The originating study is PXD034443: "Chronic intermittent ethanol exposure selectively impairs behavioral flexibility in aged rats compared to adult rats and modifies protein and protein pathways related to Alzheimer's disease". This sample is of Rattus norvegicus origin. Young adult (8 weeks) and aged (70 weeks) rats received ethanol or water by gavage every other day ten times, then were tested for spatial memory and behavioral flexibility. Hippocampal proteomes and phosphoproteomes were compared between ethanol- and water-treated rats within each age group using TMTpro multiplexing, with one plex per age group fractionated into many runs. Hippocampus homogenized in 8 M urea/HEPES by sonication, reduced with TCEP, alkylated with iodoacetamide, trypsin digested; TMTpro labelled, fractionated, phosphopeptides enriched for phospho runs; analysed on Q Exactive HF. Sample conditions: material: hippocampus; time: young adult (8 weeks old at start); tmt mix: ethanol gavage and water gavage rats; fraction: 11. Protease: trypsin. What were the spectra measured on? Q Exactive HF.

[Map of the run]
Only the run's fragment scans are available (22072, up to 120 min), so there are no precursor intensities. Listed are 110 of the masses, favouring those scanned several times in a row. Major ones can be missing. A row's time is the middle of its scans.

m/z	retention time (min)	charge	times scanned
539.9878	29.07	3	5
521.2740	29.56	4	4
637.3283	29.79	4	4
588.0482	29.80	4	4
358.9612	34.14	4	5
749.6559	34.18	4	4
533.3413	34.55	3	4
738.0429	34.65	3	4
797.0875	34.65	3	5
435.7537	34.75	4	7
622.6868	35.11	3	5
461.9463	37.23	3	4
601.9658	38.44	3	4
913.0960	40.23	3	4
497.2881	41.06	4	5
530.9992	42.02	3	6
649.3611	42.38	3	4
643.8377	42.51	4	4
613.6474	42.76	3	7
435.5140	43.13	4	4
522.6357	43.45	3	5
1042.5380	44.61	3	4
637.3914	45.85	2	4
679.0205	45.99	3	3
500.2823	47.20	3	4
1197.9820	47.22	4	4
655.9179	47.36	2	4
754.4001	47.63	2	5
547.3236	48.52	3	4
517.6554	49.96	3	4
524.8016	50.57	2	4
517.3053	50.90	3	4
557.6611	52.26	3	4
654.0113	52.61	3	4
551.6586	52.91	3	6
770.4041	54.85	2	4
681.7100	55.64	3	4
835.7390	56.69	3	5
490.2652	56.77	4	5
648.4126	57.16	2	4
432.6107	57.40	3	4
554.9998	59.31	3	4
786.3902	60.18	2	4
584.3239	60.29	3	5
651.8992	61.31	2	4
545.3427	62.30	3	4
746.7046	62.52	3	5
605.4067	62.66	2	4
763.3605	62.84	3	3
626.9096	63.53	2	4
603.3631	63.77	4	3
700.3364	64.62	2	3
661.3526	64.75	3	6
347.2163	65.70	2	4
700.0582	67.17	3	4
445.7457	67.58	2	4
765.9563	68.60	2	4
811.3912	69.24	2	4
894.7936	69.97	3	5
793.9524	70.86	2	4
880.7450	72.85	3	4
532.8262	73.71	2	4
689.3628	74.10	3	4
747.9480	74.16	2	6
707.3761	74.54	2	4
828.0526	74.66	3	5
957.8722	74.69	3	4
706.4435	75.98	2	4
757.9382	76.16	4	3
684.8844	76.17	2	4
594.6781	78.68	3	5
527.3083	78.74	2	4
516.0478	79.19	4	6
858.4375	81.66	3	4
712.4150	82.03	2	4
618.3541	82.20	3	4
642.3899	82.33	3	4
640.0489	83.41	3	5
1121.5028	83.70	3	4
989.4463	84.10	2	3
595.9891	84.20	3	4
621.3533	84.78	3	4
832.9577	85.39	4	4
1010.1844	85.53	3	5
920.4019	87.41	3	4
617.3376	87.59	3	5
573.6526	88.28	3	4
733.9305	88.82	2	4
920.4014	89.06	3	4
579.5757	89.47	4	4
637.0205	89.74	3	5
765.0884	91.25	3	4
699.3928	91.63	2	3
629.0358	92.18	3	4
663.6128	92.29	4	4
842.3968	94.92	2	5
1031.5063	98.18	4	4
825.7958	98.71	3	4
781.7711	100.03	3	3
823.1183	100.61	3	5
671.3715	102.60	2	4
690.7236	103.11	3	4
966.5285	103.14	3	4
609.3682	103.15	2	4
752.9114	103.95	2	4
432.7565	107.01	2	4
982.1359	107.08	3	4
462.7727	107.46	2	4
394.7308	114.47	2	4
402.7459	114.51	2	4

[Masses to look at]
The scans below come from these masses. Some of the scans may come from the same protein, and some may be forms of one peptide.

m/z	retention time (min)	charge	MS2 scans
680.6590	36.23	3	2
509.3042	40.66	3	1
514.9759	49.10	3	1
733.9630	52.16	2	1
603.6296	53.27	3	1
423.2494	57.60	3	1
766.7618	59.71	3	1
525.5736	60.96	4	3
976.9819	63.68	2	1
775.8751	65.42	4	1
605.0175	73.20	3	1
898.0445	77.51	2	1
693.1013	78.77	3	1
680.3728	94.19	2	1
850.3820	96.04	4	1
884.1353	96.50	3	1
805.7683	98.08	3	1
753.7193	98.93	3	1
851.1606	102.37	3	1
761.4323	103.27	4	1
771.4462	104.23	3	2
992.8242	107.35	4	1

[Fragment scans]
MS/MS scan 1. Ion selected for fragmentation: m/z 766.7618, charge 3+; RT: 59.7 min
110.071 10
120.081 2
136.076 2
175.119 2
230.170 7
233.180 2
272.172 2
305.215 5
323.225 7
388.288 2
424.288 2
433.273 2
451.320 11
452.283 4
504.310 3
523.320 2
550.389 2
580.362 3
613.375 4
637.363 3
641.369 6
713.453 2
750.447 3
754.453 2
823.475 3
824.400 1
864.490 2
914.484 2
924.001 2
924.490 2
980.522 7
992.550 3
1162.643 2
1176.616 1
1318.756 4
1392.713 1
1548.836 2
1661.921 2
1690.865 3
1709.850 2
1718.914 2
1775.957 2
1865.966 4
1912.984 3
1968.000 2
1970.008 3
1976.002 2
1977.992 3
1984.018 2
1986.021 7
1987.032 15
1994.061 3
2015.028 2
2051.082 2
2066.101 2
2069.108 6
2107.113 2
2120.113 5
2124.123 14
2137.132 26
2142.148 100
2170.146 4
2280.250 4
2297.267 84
Peak identities:
  451.320 y1
  580.362 y2
  980.522 y6
  1548.836 y11
  1661.921 y12
  1775.957 y13
  924.001 y14++
  452.283 b1
  523.320 b2
  637.363 b3
  750.447 b4
  864.490 b5
  992.550 b6
  1318.756 b9
  1718.914 b13
  924.490 b14++
  1176.616 y8-NH3
  424.288 a1
  120.081 imm F
  305.215 intact tag
ID: (+304.21)-FANLNQLGRPSSEEK(+304.21) [fairly high]
Source protein: Mitochondrial glutamate carrier 1 (Slc25a22, A0A0G2K5L2)

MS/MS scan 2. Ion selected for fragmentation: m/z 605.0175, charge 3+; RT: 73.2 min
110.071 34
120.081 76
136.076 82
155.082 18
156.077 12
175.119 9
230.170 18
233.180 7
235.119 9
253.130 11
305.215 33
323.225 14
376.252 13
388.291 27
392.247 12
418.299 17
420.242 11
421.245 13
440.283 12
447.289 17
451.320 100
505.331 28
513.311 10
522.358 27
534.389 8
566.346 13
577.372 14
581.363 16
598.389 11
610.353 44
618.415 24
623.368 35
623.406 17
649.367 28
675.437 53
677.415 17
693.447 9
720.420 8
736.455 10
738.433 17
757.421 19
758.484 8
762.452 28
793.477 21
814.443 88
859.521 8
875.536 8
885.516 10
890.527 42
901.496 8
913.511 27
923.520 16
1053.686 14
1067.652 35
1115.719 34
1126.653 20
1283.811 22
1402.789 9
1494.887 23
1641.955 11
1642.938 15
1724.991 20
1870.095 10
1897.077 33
Peak identities:
  451.320 y1
  566.346 y2
  623.368 y3
  736.455 y4
  793.477 y5
  890.527 y6
  392.247 b1
  505.331 b2
  618.415 b3
  675.437 b4
  923.520 b6
  859.521 b6-CH4SO
  305.215 intact tag
ID: (+304.21)-SILGM(+15.99)TPGLGDK(+304.21) [high]
Source protein: Glutamate dehydrogenase 1, mitochondrial (Glud1, P10860)

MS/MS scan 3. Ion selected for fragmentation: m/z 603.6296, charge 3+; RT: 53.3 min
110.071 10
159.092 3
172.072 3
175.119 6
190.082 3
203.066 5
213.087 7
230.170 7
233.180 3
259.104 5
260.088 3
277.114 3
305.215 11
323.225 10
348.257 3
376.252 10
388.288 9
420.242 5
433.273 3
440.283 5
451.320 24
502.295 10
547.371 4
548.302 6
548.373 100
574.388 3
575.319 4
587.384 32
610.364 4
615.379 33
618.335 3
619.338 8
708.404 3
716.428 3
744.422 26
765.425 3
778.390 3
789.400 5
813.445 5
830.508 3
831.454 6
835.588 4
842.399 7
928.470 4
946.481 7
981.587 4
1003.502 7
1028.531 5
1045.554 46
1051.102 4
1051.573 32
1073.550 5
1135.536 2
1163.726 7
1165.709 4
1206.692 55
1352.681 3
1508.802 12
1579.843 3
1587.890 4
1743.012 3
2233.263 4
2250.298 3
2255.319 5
Peak identities:
  451.320 y1
  548.373 y2
  708.404 y3
  765.425 y4
  376.252 b1
  433.273 b2
  842.399 b5
  502.295 b3-H3PO4
  615.379 b4-H3PO4
  744.422 b5-H3PO4
  831.454 b6-H3PO4
  946.481 b7-H3PO4
  1003.502 b8-H3PO4
  348.257 a1
  260.088 internal SDG
  305.215 intact tag
ID: (+304.21)-AGS(+79.97)LESDGC(+57.02)PK(+304.21) [high]
Source protein: Isoform B of Methyl-CpG-binding protein 2 (Mecp2, Q00566-2) (or a close relative)

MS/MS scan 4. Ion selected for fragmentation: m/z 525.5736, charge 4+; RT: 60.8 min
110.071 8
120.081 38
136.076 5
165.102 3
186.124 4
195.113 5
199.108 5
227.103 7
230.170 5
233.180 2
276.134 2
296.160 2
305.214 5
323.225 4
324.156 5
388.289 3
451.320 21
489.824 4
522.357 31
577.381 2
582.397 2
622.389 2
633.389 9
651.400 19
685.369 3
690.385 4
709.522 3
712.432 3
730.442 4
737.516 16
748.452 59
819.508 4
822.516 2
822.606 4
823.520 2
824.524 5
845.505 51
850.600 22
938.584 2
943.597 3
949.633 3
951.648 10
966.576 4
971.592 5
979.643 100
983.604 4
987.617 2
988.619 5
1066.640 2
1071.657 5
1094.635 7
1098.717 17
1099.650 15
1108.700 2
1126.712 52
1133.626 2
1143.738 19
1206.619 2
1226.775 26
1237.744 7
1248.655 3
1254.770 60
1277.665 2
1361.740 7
Peak identities:
  451.320 y1
  522.357 y2
  651.400 y3
  748.452 y4
  845.505 y5
  737.516 b1
  850.600 b2
  979.643 b3
  1126.712 b4
  1254.770 b5
  633.389 y3-H2O
  730.442 y4-H2O
  1108.700 b4-H2O
  1237.744 b5-NH3
  709.522 a1
  822.606 a2
  951.648 a3
  1098.717 a4
  1226.775 a5
  195.113 internal PP
  199.108 internal PE-CO
  227.103 internal PE
  276.134 internal FQ
  324.156 internal PPE
  120.081 imm F
  305.214 intact tag
ID: (+304.21)-K(+304.21)IEFQPPEAK(+304.21) [high]
Source protein: (E3-independent) E2 ubiquitin-conjugating enzyme (Ube2o, A0A8I6A0W6)

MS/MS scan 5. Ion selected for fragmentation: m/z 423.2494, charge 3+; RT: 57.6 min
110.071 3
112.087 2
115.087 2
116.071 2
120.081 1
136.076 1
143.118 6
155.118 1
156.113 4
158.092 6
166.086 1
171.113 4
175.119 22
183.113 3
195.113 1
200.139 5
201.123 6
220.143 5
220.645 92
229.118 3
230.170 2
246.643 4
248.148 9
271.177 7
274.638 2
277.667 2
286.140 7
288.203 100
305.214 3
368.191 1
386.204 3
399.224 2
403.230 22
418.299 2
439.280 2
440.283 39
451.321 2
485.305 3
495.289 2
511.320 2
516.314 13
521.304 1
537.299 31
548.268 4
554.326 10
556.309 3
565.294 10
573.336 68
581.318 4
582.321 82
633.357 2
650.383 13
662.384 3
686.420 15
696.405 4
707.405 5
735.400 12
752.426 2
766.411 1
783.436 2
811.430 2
Peak identities:
  175.119 y1
  288.203 y2
  403.230 y3
  516.314 y4
  573.336 y5
  686.420 y6
  582.321 b2
  752.426 b4
  158.092 y1-NH3
  271.177 y2-NH3
  386.204 y3-NH3
  556.309 y5-NH3
  783.436 y7-NH3
  565.294 b2-NH3
  735.400 b4-NH3
  440.283 a1
  554.326 a2
  143.118 internal LG-CO
  171.113 internal LG
  201.123 internal LD-CO
  229.118 internal LD
  286.140 internal GLD
  399.224 internal LGLD
  112.087 imm R-NH3
  136.076 imm Y
  305.214 intact tag
ID: (+304.21)-YNLGLDLR [high]
Source protein: Glutamate dehydrogenase 1, mitochondrial (Glud1, P10860)

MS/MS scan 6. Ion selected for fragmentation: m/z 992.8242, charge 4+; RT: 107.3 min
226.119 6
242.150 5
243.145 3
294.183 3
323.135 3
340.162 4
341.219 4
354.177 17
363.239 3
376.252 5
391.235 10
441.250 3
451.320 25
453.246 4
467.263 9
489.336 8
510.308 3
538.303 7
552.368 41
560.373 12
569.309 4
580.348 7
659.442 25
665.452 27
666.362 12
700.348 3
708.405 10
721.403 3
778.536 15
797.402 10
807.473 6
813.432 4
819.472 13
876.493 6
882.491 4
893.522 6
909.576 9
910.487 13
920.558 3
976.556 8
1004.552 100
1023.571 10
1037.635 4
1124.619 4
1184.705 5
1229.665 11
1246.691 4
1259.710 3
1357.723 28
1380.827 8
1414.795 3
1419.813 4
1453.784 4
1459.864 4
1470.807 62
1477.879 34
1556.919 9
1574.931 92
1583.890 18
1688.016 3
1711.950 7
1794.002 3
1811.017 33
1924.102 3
Peak identities:
  451.320 y1
  552.368 y2
  665.452 y3
  778.536 y4
  909.576 y5
  1037.635 y6
  1184.705 y7
  1380.827 y9
  1477.879 y10
  1574.931 y11
  1688.016 y12
  376.252 b1
  489.336 b2
  560.373 b3
  659.442 b4
  819.472 b5
  876.493 b6
  1004.552 b7
  1229.665 b9
  1357.723 b10
  1470.807 b11
  1583.890 b12
  1711.950 b13
  1811.017 b14
  1924.102 b15
  1459.864 y10-H2O
  1556.919 y11-H2O
  1453.784 b11-NH3
  1794.002 b14-NH3
  976.556 a7
  226.119 internal QP
  242.150 internal QL
  294.183 internal PPV
  341.219 internal LQV
  354.177 internal QPQ
  391.235 internal PPPV
  441.250 internal PPVF
  467.263 internal PQQL
  538.303 internal PPPVF
  569.309 internal PPVFQ
  580.348 internal PQQLL
  666.362 internal PPPVFQ
  700.348 internal PPVFQM
  708.405 internal PQQLLQ
ID: (+304.21)-AIAVC(+57.02)GQPQQLLQVLQQTLPPPVFQMLLTK(+304.21) [high]
Source protein: Mitochondrial import receptor subunit TOM20 homolog (Tomm20, Q62760)

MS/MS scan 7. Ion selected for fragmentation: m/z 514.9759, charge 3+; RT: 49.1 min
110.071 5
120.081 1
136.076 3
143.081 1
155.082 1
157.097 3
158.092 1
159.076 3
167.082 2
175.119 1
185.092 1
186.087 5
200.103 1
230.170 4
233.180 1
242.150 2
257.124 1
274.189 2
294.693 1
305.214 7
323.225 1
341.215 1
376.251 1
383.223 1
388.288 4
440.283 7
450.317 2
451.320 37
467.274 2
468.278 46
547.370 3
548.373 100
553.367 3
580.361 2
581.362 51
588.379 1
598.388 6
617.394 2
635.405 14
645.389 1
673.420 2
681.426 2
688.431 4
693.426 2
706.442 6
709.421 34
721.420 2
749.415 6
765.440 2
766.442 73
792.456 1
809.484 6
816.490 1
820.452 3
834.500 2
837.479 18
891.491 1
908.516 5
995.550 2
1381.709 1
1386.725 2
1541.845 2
Peak identities:
  451.320 y1
  548.373 y2
  635.405 y3
  706.442 y4
  834.500 y6
  468.278 b1
  581.362 b2
  709.421 b3
  766.442 b4
  837.479 b5
  908.516 b6
  995.550 b7
  617.394 y3-H2O
  688.431 y4-H2O
  816.490 y6-H2O
  749.415 b4-NH3
  820.452 b5-NH3
  891.491 b6-NH3
  440.283 a1
  553.367 a2
  681.426 a3
  809.484 a5
  143.081 internal AA
  157.097 internal SP-CO
  158.092 internal QG-CO
  159.076 internal AS
  167.082 internal SP-H2O
  185.092 internal SP
  186.087 internal QG
  200.103 internal GAA
  242.150 internal IQ
  257.124 internal QGA
  136.076 imm Y
  305.214 intact tag
ID: (+304.21)-YIQGAASPK(+304.21) [high]
Source protein: Voltage-dependent calcium channel subunit alpha-2/delta-1 (Cacna2d1, P54290)

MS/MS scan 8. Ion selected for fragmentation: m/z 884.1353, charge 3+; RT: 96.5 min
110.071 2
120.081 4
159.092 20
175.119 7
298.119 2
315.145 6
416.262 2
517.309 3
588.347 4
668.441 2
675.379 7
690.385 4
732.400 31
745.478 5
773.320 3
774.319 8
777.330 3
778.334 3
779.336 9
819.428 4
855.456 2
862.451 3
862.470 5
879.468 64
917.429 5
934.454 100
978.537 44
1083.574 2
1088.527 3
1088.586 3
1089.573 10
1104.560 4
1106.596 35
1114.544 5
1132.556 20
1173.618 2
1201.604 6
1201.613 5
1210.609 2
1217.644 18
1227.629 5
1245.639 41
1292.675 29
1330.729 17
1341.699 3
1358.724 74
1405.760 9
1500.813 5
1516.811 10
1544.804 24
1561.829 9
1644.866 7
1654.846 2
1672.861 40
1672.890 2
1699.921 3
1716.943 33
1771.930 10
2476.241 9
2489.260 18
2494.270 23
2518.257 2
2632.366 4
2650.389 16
Peak identities:
  175.119 y1
  416.262 y4
  517.309 y5
  588.347 y6
  675.379 y7
  732.400 y8
  879.468 y9
  978.537 y10
  1106.596 y11
  1292.675 y12
  1405.760 y13
  1716.943 y16
  690.385 b3
  819.428 b4
  934.454 b5
  1132.556 b7
  1245.639 b8
  1358.724 b9
  1544.804 b10
  1672.861 b11
  1771.930 b12
  1088.586 y11-H2O
  1089.573 y11-NH3
  1699.921 y16-NH3
  917.429 b5-NH3
  1114.544 b7-H2O
  1227.629 b8-H2O
  1341.699 b9-NH3
  1654.846 b11-H2O
  1104.560 a7
  1217.644 a8
  1330.729 a9
  1516.811 a10
  1644.866 a11
  2650.389 p
  315.145 internal WQ
  120.081 imm F
  159.092 imm W
ID: (+304.21)-NRDEDPTLLWQVFGSATGLAR [high]
Source protein: a variant or close relative of Voltage-dependent calcium channel subunit alpha-2/delta-1 (Cacna2d1, P54290)

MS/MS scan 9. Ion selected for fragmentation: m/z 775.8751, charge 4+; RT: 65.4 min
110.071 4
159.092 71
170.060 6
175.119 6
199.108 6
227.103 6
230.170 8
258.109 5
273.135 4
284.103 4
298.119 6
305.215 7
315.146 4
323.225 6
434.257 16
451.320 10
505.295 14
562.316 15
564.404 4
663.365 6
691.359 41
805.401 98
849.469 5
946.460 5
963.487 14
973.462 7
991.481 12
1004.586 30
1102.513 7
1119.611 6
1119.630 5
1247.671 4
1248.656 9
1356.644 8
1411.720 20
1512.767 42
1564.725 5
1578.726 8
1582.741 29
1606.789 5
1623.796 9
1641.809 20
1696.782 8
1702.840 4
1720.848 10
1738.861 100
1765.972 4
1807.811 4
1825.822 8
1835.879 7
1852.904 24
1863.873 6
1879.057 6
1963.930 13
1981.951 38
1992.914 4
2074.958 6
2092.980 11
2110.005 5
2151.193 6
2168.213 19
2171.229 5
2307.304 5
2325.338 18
Peak identities:
  175.119 y1
  1004.586 y5
  1119.611 y6
  1248.656 y7
  1411.720 y8
  1512.767 y9
  1641.809 y10
  1738.861 y11
  1852.904 y12
  1981.951 y13
  2110.005 y14
  434.257 b1
  505.295 b2
  562.316 b3
  691.359 b4
  805.401 b5
  991.481 b6
  1623.796 y10-H2O
  1720.848 y11-H2O
  1835.879 y12-NH3
  1963.930 y13-H2O
  2092.980 y14-NH3
  973.462 b6-H2O
  1102.513 b7-NH3
  663.365 a4
  963.487 a6
  199.108 internal PE-CO
  227.103 internal PE
  258.109 internal QE
  315.146 internal WQ
  159.092 imm W
  305.215 intact tag
ID: (+304.21)-EAGENWQENPETYEDSFYK(+304.21)R [high]
Source protein: Voltage-dependent calcium channel subunit alpha-2/delta-1 (Cacna2d1, P54290)

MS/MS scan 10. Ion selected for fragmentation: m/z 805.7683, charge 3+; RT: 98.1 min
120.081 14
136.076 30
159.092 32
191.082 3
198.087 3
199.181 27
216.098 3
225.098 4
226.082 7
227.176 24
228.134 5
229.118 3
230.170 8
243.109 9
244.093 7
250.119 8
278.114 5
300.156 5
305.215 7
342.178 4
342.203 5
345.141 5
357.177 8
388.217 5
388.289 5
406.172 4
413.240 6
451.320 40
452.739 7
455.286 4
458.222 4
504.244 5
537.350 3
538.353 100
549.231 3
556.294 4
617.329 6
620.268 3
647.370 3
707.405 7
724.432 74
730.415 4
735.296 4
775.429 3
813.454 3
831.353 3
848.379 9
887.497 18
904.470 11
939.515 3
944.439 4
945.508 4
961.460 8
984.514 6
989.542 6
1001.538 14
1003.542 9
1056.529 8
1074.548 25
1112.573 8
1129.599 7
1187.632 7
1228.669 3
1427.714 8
Peak identities:
  451.320 y1
  538.353 y2
  724.432 y3
  887.497 y4
  1001.538 y5
  1129.599 y6
  1228.669 y7
  227.176 b2
  455.286 b4
  730.415 b7
  945.508 b9
  1074.548 b10
  1187.632 b11
  707.405 y3-NH3
  984.514 y5-NH3
  1112.573 y6-NH3
  556.294 y6-H2O++
  813.454 b8-H2O
  1056.529 b10-H2O
  199.181 a2
  198.087 internal TN-H2O
  216.098 internal TN
  226.082 internal NE-H2O
  228.134 internal VQ
  229.118 internal LD
  243.109 internal QN
  244.093 internal NE
  250.119 internal NY-CO
  278.114 internal NY
  300.156 internal LDA
  342.178 internal VQN
  342.203 internal LLD
  345.141 internal TNE
  357.177 internal NEL
  406.172 internal QNY
  413.240 internal LLDA
  458.222 internal TNEL
  120.081 imm F
  136.076 imm Y
  159.092 imm W
  305.215 intact tag
ID: ILLDAGFTNELVQNYWSK(+304.21) [high]
Source protein: Voltage-dependent calcium channel subunit alpha-2/delta-1 (Cacna2d1, P54290)

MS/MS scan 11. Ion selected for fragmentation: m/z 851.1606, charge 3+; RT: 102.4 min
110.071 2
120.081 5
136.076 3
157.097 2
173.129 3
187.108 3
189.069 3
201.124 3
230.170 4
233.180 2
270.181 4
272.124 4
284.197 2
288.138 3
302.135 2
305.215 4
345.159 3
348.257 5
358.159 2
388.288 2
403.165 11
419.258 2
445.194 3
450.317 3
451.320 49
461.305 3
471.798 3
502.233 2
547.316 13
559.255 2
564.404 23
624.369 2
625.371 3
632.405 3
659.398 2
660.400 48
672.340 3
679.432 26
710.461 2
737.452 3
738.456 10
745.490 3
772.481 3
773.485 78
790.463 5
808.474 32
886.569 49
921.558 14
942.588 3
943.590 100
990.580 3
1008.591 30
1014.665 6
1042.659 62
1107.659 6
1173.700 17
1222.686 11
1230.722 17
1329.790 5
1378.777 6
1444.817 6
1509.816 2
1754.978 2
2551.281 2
Peak identities:
  451.320 y1
  564.404 y2
  679.432 y3
  808.474 y4
  921.558 y5
  1008.591 y6
  1107.659 y7
  1222.686 y8
  1378.777 y10
  1509.816 y11
  419.258 b1
  547.316 b2
  660.400 b3
  773.485 b4
  886.569 b5
  943.590 b6
  1042.659 b7
  1173.700 b8
  1230.722 b9
  1329.790 b10
  1444.817 b11
  790.463 y4-H2O
  990.580 y6-H2O
  632.405 a3
  745.490 a4
  1014.665 a7
  157.097 internal GV
  173.129 internal SL-CO
  187.108 internal VS
  189.069 internal MG
  201.124 internal SL
  270.181 internal LGV
  272.124 internal GVD
  284.197 internal ILG
  288.138 internal GVM
  302.135 internal DVS
  345.159 internal GVMG
  358.159 internal LED
  403.165 internal MGVD
  445.194 internal SLED
  305.215 intact tag
ID: (+304.21)-NQLILGVMGVDVSLEDIK(+304.21) [high]
Source protein: Voltage-dependent calcium channel subunit alpha-2/delta-1 (Cacna2d1, P54290)

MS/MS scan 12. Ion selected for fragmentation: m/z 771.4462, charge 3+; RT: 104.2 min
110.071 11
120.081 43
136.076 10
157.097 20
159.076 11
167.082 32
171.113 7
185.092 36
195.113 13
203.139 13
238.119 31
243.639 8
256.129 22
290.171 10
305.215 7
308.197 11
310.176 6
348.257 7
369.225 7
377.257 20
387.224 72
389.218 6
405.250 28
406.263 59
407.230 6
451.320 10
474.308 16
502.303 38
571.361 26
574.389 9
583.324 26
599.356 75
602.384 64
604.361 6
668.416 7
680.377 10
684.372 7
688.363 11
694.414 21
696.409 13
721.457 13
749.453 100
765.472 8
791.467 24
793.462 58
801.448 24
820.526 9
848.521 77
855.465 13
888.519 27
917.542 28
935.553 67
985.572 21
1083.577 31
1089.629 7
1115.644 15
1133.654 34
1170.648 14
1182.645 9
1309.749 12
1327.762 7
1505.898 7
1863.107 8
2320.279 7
Peak identities:
  203.139 y2
  290.171 y3
  387.224 y4
  694.414 y7
  791.467 y8
  888.519 y9
  985.572 y10
  406.263 b1
  602.384 b3
  749.453 b4
  848.521 b5
  935.553 b6
  1133.654 b8
  1327.762 b10
  917.542 b6-H2O
  1115.644 b8-H2O
  1309.749 b10-H2O
  574.389 a3
  721.457 a4
  820.526 a5
  157.097 internal SP-CO
  159.076 internal SA
  167.082 internal SP-H2O
  185.092 internal SP
  195.113 internal PP
  238.119 internal PSA-H2O
  256.129 internal PSA
  308.197 internal PPL
  389.218 internal PPPP
  405.250 internal PPPL
  502.303 internal PPPPL
  583.324 internal PPPPPP
  599.356 internal PPPPPL
  120.081 imm F
  305.215 intact tag
ID: (+304.21)-TPVFVSPTPPPPPPPLPSAL [high]
Source protein: Actin-binding protein WASF1 (Wasf1, Q5BJU7)

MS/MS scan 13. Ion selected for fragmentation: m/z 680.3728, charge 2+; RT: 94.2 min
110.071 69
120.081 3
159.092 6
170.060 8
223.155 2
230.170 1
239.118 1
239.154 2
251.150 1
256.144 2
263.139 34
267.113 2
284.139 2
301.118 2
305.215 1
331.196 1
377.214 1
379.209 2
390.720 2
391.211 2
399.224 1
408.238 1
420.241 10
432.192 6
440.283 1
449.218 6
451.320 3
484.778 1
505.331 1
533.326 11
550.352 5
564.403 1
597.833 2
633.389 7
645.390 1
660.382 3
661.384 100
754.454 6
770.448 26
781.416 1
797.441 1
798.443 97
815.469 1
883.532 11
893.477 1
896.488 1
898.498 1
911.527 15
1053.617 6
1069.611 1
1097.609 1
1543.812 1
Peak identities:
  263.139 y2
  449.218 y3
  420.241 b1
  533.326 b2
  661.384 b3
  798.443 b4
  911.527 b5
  1097.609 b6
  597.833 b7++
  781.416 b4-NH3
  390.720 b4-H2O++
  391.211 b4-NH3++
  505.331 a2
  633.389 a3
  770.448 a4
  883.532 a5
  1069.611 a6
  223.155 internal HI-CO
  251.150 internal HI
  256.144 internal WP-CO
  284.139 internal WP
  379.209 internal LQH
  110.071 imm H
  120.081 imm F
  159.092 imm W
  305.215 intact tag
ID: (+304.21)-DLQHIWPF [high]
Source protein: (E3-independent) E2 ubiquitin-conjugating enzyme (Ube2o, A0A8I6A0W6)

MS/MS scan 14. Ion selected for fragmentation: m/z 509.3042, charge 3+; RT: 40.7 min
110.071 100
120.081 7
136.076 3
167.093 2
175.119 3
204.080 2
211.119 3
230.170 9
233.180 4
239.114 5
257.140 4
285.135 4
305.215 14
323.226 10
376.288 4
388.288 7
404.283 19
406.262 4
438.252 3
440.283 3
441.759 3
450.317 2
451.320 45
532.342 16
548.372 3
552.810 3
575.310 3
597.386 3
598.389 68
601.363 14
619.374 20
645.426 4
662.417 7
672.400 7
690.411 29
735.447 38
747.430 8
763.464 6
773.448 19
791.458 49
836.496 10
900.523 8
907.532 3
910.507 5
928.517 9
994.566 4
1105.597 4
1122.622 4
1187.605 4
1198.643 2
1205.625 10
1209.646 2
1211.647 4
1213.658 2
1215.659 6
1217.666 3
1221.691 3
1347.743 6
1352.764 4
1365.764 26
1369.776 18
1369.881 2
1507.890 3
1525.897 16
Peak identities:
  451.320 y1
  598.389 y2
  735.447 y3
  836.496 y4
  907.532 y5
  994.566 y6
  1122.622 y7
  404.283 b1
  532.342 b2
  619.374 b3
  690.411 b4
  791.458 b5
  928.517 b6
  1105.597 y7-NH3
  552.810 y7-H2O++
  601.363 b3-H2O
  672.400 b4-H2O
  773.448 b5-H2O
  910.507 b6-H2O
  376.288 a1
  662.417 a4
  763.464 a5
  900.523 a6
  1525.897 p
  211.119 internal TH-CO
  239.114 internal TH
  257.140 internal HF-CO
  285.135 internal HF
  110.071 imm H
  120.081 imm F
  305.215 intact tag
ID: (+304.21)-VQSATHFK(+304.21) [high]
Source protein: Vacuolar protein sorting-associated protein 4A (Vps4a, Q793F9)

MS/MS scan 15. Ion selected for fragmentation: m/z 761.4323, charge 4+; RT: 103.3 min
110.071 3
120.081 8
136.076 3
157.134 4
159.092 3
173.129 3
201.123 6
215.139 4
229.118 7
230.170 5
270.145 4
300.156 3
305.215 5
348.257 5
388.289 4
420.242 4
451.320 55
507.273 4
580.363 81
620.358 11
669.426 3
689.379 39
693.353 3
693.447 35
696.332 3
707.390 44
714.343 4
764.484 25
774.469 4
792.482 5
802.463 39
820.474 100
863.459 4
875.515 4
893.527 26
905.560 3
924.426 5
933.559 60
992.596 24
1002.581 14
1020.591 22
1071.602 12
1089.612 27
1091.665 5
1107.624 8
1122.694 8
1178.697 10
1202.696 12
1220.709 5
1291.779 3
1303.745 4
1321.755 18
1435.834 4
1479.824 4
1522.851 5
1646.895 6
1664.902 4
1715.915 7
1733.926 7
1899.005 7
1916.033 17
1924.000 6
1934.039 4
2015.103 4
Peak identities:
  451.320 y1
  580.363 y2
  693.447 y3
  764.484 y4
  893.527 y5
  992.596 y6
  1091.665 y7
  1178.697 y8
  1291.779 y9
  1435.834 y11
  420.242 b1
  507.273 b2
  620.358 b3
  707.390 b4
  820.474 b5
  933.559 b6
  1020.591 b7
  1107.624 b8
  1220.709 b9
  1321.755 b10
  1479.824 b12
  1664.902 b14
  875.515 y5-H2O
  689.379 b4-H2O
  802.463 b5-H2O
  1002.581 b7-H2O
  1089.612 b8-H2O
  1202.696 b9-H2O
  1303.745 b10-H2O
  1646.895 b14-H2O
  1733.926 b15-H2O
  1934.039 b17-H2O
  792.482 a5
  905.560 a6
  173.129 internal SL-CO
  201.123 internal SL
  215.139 internal LT
  229.118 internal VE
  300.156 internal VEA
  305.215 intact tag
ID: (+304.21)-DSLSLISSLTGTQGSLSVVEAIEK(+304.21) [high]
Source protein: Microtubule-actin crosslinking factor 1 (Macf1, M9MMM9)

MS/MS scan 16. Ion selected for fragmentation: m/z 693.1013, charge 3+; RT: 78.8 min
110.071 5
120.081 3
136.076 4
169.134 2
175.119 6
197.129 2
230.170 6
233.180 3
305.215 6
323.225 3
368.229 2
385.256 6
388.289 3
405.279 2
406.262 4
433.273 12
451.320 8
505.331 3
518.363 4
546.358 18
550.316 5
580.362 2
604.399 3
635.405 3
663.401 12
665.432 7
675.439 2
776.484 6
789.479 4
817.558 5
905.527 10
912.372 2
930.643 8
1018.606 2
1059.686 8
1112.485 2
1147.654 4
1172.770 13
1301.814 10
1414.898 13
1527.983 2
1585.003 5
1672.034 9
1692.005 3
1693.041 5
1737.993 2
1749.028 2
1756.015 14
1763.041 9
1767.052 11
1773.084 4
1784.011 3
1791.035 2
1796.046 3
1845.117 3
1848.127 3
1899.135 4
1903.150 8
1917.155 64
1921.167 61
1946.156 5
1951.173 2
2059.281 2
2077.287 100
Peak identities:
  175.119 y1
  385.256 y3
  817.558 y4
  930.643 y5
  1059.686 y6
  1172.770 y7
  1301.814 y8
  1414.898 y9
  1527.983 y10
  1585.003 y11
  1672.034 y12
  406.262 b1
  550.316 b3
  663.401 b4
  776.484 b5
  905.527 b6
  1018.606 b7
  1147.654 b8
  1693.041 b10
  368.229 y3-NH3
  635.405 a4
  2077.287 p
  675.439 internal EIK(+304.21)
  305.215 intact tag
ID: (+304.21)-TSGIIEIEIK(+304.21)PLR [high]
Source protein: Metal transporter CNNM2 (Cnnm2, Q5U2P1)

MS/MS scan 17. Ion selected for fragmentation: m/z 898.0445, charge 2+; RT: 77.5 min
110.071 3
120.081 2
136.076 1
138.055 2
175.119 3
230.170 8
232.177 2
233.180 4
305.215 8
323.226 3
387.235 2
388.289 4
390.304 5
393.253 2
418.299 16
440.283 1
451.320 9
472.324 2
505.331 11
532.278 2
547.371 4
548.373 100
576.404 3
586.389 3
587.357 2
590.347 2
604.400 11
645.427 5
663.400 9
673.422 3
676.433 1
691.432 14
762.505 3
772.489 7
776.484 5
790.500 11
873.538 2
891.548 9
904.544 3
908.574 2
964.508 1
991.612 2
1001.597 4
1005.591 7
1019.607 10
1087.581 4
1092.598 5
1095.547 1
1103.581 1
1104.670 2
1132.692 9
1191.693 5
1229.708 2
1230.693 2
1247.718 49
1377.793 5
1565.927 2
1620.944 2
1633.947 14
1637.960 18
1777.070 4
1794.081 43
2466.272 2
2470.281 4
Peak identities:
  451.320 y1
  548.373 y2
  663.400 y3
  776.484 y4
  904.544 y5
  1005.591 y6
  1104.670 y7
  1191.693 y8
  1377.793 y10
  418.299 b1
  505.331 b2
  604.400 b3
  691.432 b4
  790.500 b5
  891.548 b6
  1019.607 b7
  1132.692 b8
  1247.718 b9
  586.389 b3-H2O
  673.422 b4-H2O
  772.489 b5-H2O
  873.538 b6-H2O
  1001.597 b7-H2O
  1229.708 b9-H2O
  1230.693 b9-NH3
  390.304 a1
  576.404 a3
  762.505 a5
  991.612 a7
  305.215 intact tag
ID: (+304.21)-LSVSVTQLDPK(+304.21) [high]
Source protein: Actin-binding protein WASF1 (Wasf1, Q5BJU7)

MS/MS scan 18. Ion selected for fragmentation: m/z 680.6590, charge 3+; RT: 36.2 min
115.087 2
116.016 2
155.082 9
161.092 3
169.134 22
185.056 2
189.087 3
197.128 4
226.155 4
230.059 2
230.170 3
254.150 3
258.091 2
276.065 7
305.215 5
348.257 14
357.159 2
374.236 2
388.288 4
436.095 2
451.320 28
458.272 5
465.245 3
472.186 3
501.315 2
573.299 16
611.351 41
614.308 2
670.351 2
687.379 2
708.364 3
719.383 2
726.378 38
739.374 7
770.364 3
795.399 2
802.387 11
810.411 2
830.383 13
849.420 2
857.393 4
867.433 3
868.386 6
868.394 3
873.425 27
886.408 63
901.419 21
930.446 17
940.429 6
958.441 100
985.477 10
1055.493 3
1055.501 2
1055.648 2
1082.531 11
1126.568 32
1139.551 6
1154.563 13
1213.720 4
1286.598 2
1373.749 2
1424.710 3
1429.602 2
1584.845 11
Peak identities:
  451.320 y1
  611.351 y2
  726.378 y3
  886.408 y4
  985.477 y5
  1082.531 y6
  1139.551 y7
  189.087 b2
  458.272 b4
  573.299 b5
  670.351 b6
  830.383 b7
  901.419 b8
  958.441 b9
  1055.493 b10
  1154.563 b11
  708.364 y3-H2O
  868.394 y4-H2O
  940.429 b9-H2O
  161.092 a2
  802.387 a7
  873.425 a8
  930.446 a9
  1126.568 a11
  155.082 internal GP
  169.134 internal PV-CO
  197.128 internal PV
  254.150 internal GPV
  258.091 internal PC(+57.02)
  276.065 internal C(+57.02)D
  357.159 internal PVC(+57.02)
  436.095 internal C(+57.02)DC(+57.02)
  472.186 internal PVC(+57.02)D
  305.215 intact tag
ID: TSIRDPC(+57.02)AGPVC(+57.02)DC(+57.02)K(+304.21) [high]
Source protein: Voltage-dependent calcium channel subunit alpha-2/delta-1 (Cacna2d1, P54290)

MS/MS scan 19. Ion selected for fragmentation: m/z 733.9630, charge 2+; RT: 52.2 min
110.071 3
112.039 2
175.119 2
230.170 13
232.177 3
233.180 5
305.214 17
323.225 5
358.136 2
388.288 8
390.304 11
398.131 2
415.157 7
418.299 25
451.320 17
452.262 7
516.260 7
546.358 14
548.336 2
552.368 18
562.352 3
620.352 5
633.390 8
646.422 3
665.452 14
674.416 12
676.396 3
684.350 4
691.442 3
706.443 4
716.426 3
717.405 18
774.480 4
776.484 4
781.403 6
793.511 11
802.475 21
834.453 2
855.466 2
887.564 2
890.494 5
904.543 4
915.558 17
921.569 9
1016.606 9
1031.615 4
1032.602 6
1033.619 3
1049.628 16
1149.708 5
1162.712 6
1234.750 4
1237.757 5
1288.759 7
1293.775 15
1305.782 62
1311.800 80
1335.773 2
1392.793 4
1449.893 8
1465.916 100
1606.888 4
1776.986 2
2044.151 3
Peak identities:
  451.320 y1
  552.368 y2
  665.452 y3
  793.511 y4
  921.569 y5
  1049.628 y6
  418.299 b1
  546.358 b2
  674.416 b3
  802.475 b4
  915.558 b5
  1016.606 b6
  776.484 y4-NH3
  904.543 y5-NH3
  1031.615 y6-H2O
  1032.602 y6-NH3
  390.304 a1
  646.422 a3
  774.480 a4
  887.564 a5
  305.214 intact tag
ID: (+304.21)-IQQQLTK(+304.21) [high]
Source protein: Sphingosine-1-phosphate lyase 1 (Sgpl1, Q8CHN6)

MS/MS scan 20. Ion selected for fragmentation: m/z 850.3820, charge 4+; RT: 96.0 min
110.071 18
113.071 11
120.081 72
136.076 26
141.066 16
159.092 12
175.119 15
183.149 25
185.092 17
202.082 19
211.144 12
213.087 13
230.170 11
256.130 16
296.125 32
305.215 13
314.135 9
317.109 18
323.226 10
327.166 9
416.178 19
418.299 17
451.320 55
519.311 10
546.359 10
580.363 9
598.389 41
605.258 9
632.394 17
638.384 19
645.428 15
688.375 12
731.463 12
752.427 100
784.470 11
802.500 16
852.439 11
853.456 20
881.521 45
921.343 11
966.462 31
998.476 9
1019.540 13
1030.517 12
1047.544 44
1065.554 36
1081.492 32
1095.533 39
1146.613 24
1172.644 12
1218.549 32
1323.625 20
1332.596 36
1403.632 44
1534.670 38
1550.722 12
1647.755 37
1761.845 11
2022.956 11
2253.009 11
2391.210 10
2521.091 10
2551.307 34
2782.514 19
Peak identities:
  175.119 y1
  688.375 y6
  966.462 y8
  1081.492 y9
  1218.549 y10
  1332.596 y11
  1403.632 y12
  1534.670 y13
  1647.755 y14
  202.082 b2
  317.109 b3
  416.178 b4
  921.343 b8
  110.071 imm H
  120.081 imm F
  136.076 imm Y
ID: NSDVMDC(+57.02)VILDDGGFLLMANHDDYTNQIGR [fairly high]
Source protein: Voltage-dependent calcium channel subunit alpha-2/delta-1 (Cacna2d1, P54290)

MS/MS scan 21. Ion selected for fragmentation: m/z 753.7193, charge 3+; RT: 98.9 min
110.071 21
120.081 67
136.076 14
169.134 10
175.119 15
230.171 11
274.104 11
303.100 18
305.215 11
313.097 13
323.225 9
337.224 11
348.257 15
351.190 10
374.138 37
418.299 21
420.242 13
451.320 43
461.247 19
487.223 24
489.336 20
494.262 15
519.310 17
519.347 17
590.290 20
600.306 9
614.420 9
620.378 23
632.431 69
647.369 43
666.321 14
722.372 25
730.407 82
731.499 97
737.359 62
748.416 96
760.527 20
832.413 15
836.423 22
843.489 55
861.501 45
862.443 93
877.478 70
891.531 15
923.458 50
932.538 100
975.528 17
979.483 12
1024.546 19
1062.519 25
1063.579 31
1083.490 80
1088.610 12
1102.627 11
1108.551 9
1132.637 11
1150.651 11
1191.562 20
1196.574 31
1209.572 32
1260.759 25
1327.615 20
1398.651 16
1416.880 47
Peak identities:
  175.119 y1
  461.247 y4
  590.290 y5
  737.359 y6
  836.423 y7
  923.458 y8
  1083.490 y9
  1196.574 y10
  1327.615 y11
  1398.651 y12
  420.242 b1
  519.310 b2
  647.369 b3
  748.416 b4
  861.501 b5
  932.538 b6
  1063.579 b7
  730.407 b4-H2O
  843.489 b5-H2O
  120.081 imm F
  305.215 intact tag
ID: (+304.21)-DVQTLAMLC(+57.02)SVFEAQSR [high]
Source protein: WD repeat domain 59 (Wdr59, A0A8I6G9F8)

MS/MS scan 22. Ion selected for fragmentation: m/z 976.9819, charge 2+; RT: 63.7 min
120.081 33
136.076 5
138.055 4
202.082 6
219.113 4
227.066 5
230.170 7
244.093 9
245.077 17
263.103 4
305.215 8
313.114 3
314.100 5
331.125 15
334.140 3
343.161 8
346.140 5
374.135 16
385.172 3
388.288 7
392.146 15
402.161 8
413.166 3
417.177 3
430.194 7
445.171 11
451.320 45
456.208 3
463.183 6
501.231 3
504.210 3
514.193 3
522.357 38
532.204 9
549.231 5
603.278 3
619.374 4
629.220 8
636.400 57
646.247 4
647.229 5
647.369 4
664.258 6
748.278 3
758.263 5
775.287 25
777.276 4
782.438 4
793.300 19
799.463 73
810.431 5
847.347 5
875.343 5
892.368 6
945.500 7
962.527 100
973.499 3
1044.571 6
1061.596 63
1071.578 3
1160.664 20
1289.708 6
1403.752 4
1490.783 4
Peak identities:
  451.320 y1
  522.357 y2
  636.400 y3
  799.463 y4
  962.527 y5
  1061.596 y6
  1160.664 y7
  1289.708 y8
  1403.752 y9
  1490.783 y10
  245.077 b2
  392.146 b3
  463.183 b4
  664.258 b6
  793.300 b7
  892.368 b8
  619.374 y3-NH3
  782.438 y4-NH3
  945.500 y5-NH3
  1044.571 y6-NH3
  227.066 b2-H2O
  374.135 b3-H2O
  445.171 b4-H2O
  532.204 b5-H2O
  646.247 b6-H2O
  647.229 b6-NH3
  775.287 b7-H2O
  875.343 b8-NH3
  202.082 internal SN
  219.113 internal FA
  244.093 internal NE
  263.103 internal DF
  313.114 internal SNE-H2O
  331.125 internal SNE
  334.140 internal DFA
  343.161 internal NEV
  402.161 internal ASNE
  430.194 internal SNEV
  120.081 imm F
  136.076 imm Y
  305.215 intact tag
ID: EDFASNEVVYYNAK(+304.21) [high]
Source protein: Voltage-dependent calcium channel subunit alpha-2/delta-1 (Cacna2d1, P54290)

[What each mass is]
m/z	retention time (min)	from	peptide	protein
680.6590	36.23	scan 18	TSIRDPC(+57.02)AGPVC(+57.02)DC(+57.02)K(+304.21)	Cacna2d1
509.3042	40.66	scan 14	(+304.21)-VQSATHFK(+304.21)	Vps4a
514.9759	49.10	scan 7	(+304.21)-YIQGAASPK(+304.21)	Cacna2d1
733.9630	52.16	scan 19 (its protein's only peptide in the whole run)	(+304.21)-IQQQLTK(+304.21)	Sgpl1 (rests on one peptide)
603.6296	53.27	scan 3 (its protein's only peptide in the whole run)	(+304.21)-AGS(+79.97)LESDGC(+57.02)PK(+304.21)	Mecp2 (or a close relative) (rests on one peptide)
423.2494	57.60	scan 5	(+304.21)-YNLGLDLR	Glud1
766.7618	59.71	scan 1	(+304.21)-FANLNQLGRPSSEEK(+304.21)	Slc25a22
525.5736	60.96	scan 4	(+304.21)-K(+304.21)IEFQPPEAK(+304.21)	Ube2o
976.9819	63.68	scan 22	EDFASNEVVYYNAK(+304.21)	Cacna2d1
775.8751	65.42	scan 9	(+304.21)-EAGENWQENPETYEDSFYK(+304.21)R	Cacna2d1
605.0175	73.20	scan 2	(+304.21)-SILGM(+15.99)TPGLGDK(+304.21)	Glud1
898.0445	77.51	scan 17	(+304.21)-LSVSVTQLDPK(+304.21)	Wasf1
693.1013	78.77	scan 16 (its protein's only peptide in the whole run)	(+304.21)-TSGIIEIEIK(+304.21)PLR	Cnnm2 (rests on one peptide)
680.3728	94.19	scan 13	(+304.21)-DLQHIWPF	Ube2o
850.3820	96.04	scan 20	NSDVMDC(+57.02)VILDDGGFLLMANHDDYTNQIGR	Cacna2d1
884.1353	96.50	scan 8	(+304.21)-NRDEDPTLLWQVFGSATGLAR	a variant or close relative of Cacna2d1
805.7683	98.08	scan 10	ILLDAGFTNELVQNYWSK(+304.21)	Cacna2d1
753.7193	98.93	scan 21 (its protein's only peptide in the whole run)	(+304.21)-DVQTLAMLC(+57.02)SVFEAQSR	Wdr59 (rests on one peptide)
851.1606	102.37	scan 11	(+304.21)-NQLILGVMGVDVSLEDIK(+304.21)	Cacna2d1
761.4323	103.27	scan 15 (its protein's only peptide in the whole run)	(+304.21)-DSLSLISSLTGTQGSLSVVEAIEK(+304.21)	Macf1 (rests on one peptide)
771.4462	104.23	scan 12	(+304.21)-TPVFVSPTPPPPPPPLPSAL	Wasf1
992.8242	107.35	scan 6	(+304.21)-AIAVC(+57.02)GQPQQLLQVLQQTLPPPVFQMLLTK(+304.21)	Tomm20

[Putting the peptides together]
- Scans 2 and 5: 2 peptides of Glutamate dehydrogenase 1, mitochondrial (Glud1, P10860). These scans cover residues 291-302 and 528-535 of its 558 residues.
- Scans 4 and 13: 2 peptides of (E3-independent) E2 ubiquitin-conjugating enzyme (Ube2o, A0A8I6A0W6). These scans cover residues 189-196 and 943-952 of its 1291 residues.
- Scans 7, 8, 9, 10, 11, 18, 20 and 22: 8 peptides of Voltage-dependent calcium channel subunit alpha-2/delta-1 (Cacna2d1, P54290) or of its close relatives.
- Scans 12 and 17: 2 peptides of Actin-binding protein WASF1 (Wasf1, Q5BJU7). These scans cover residues 76-86 and 316-335 of its 559 residues.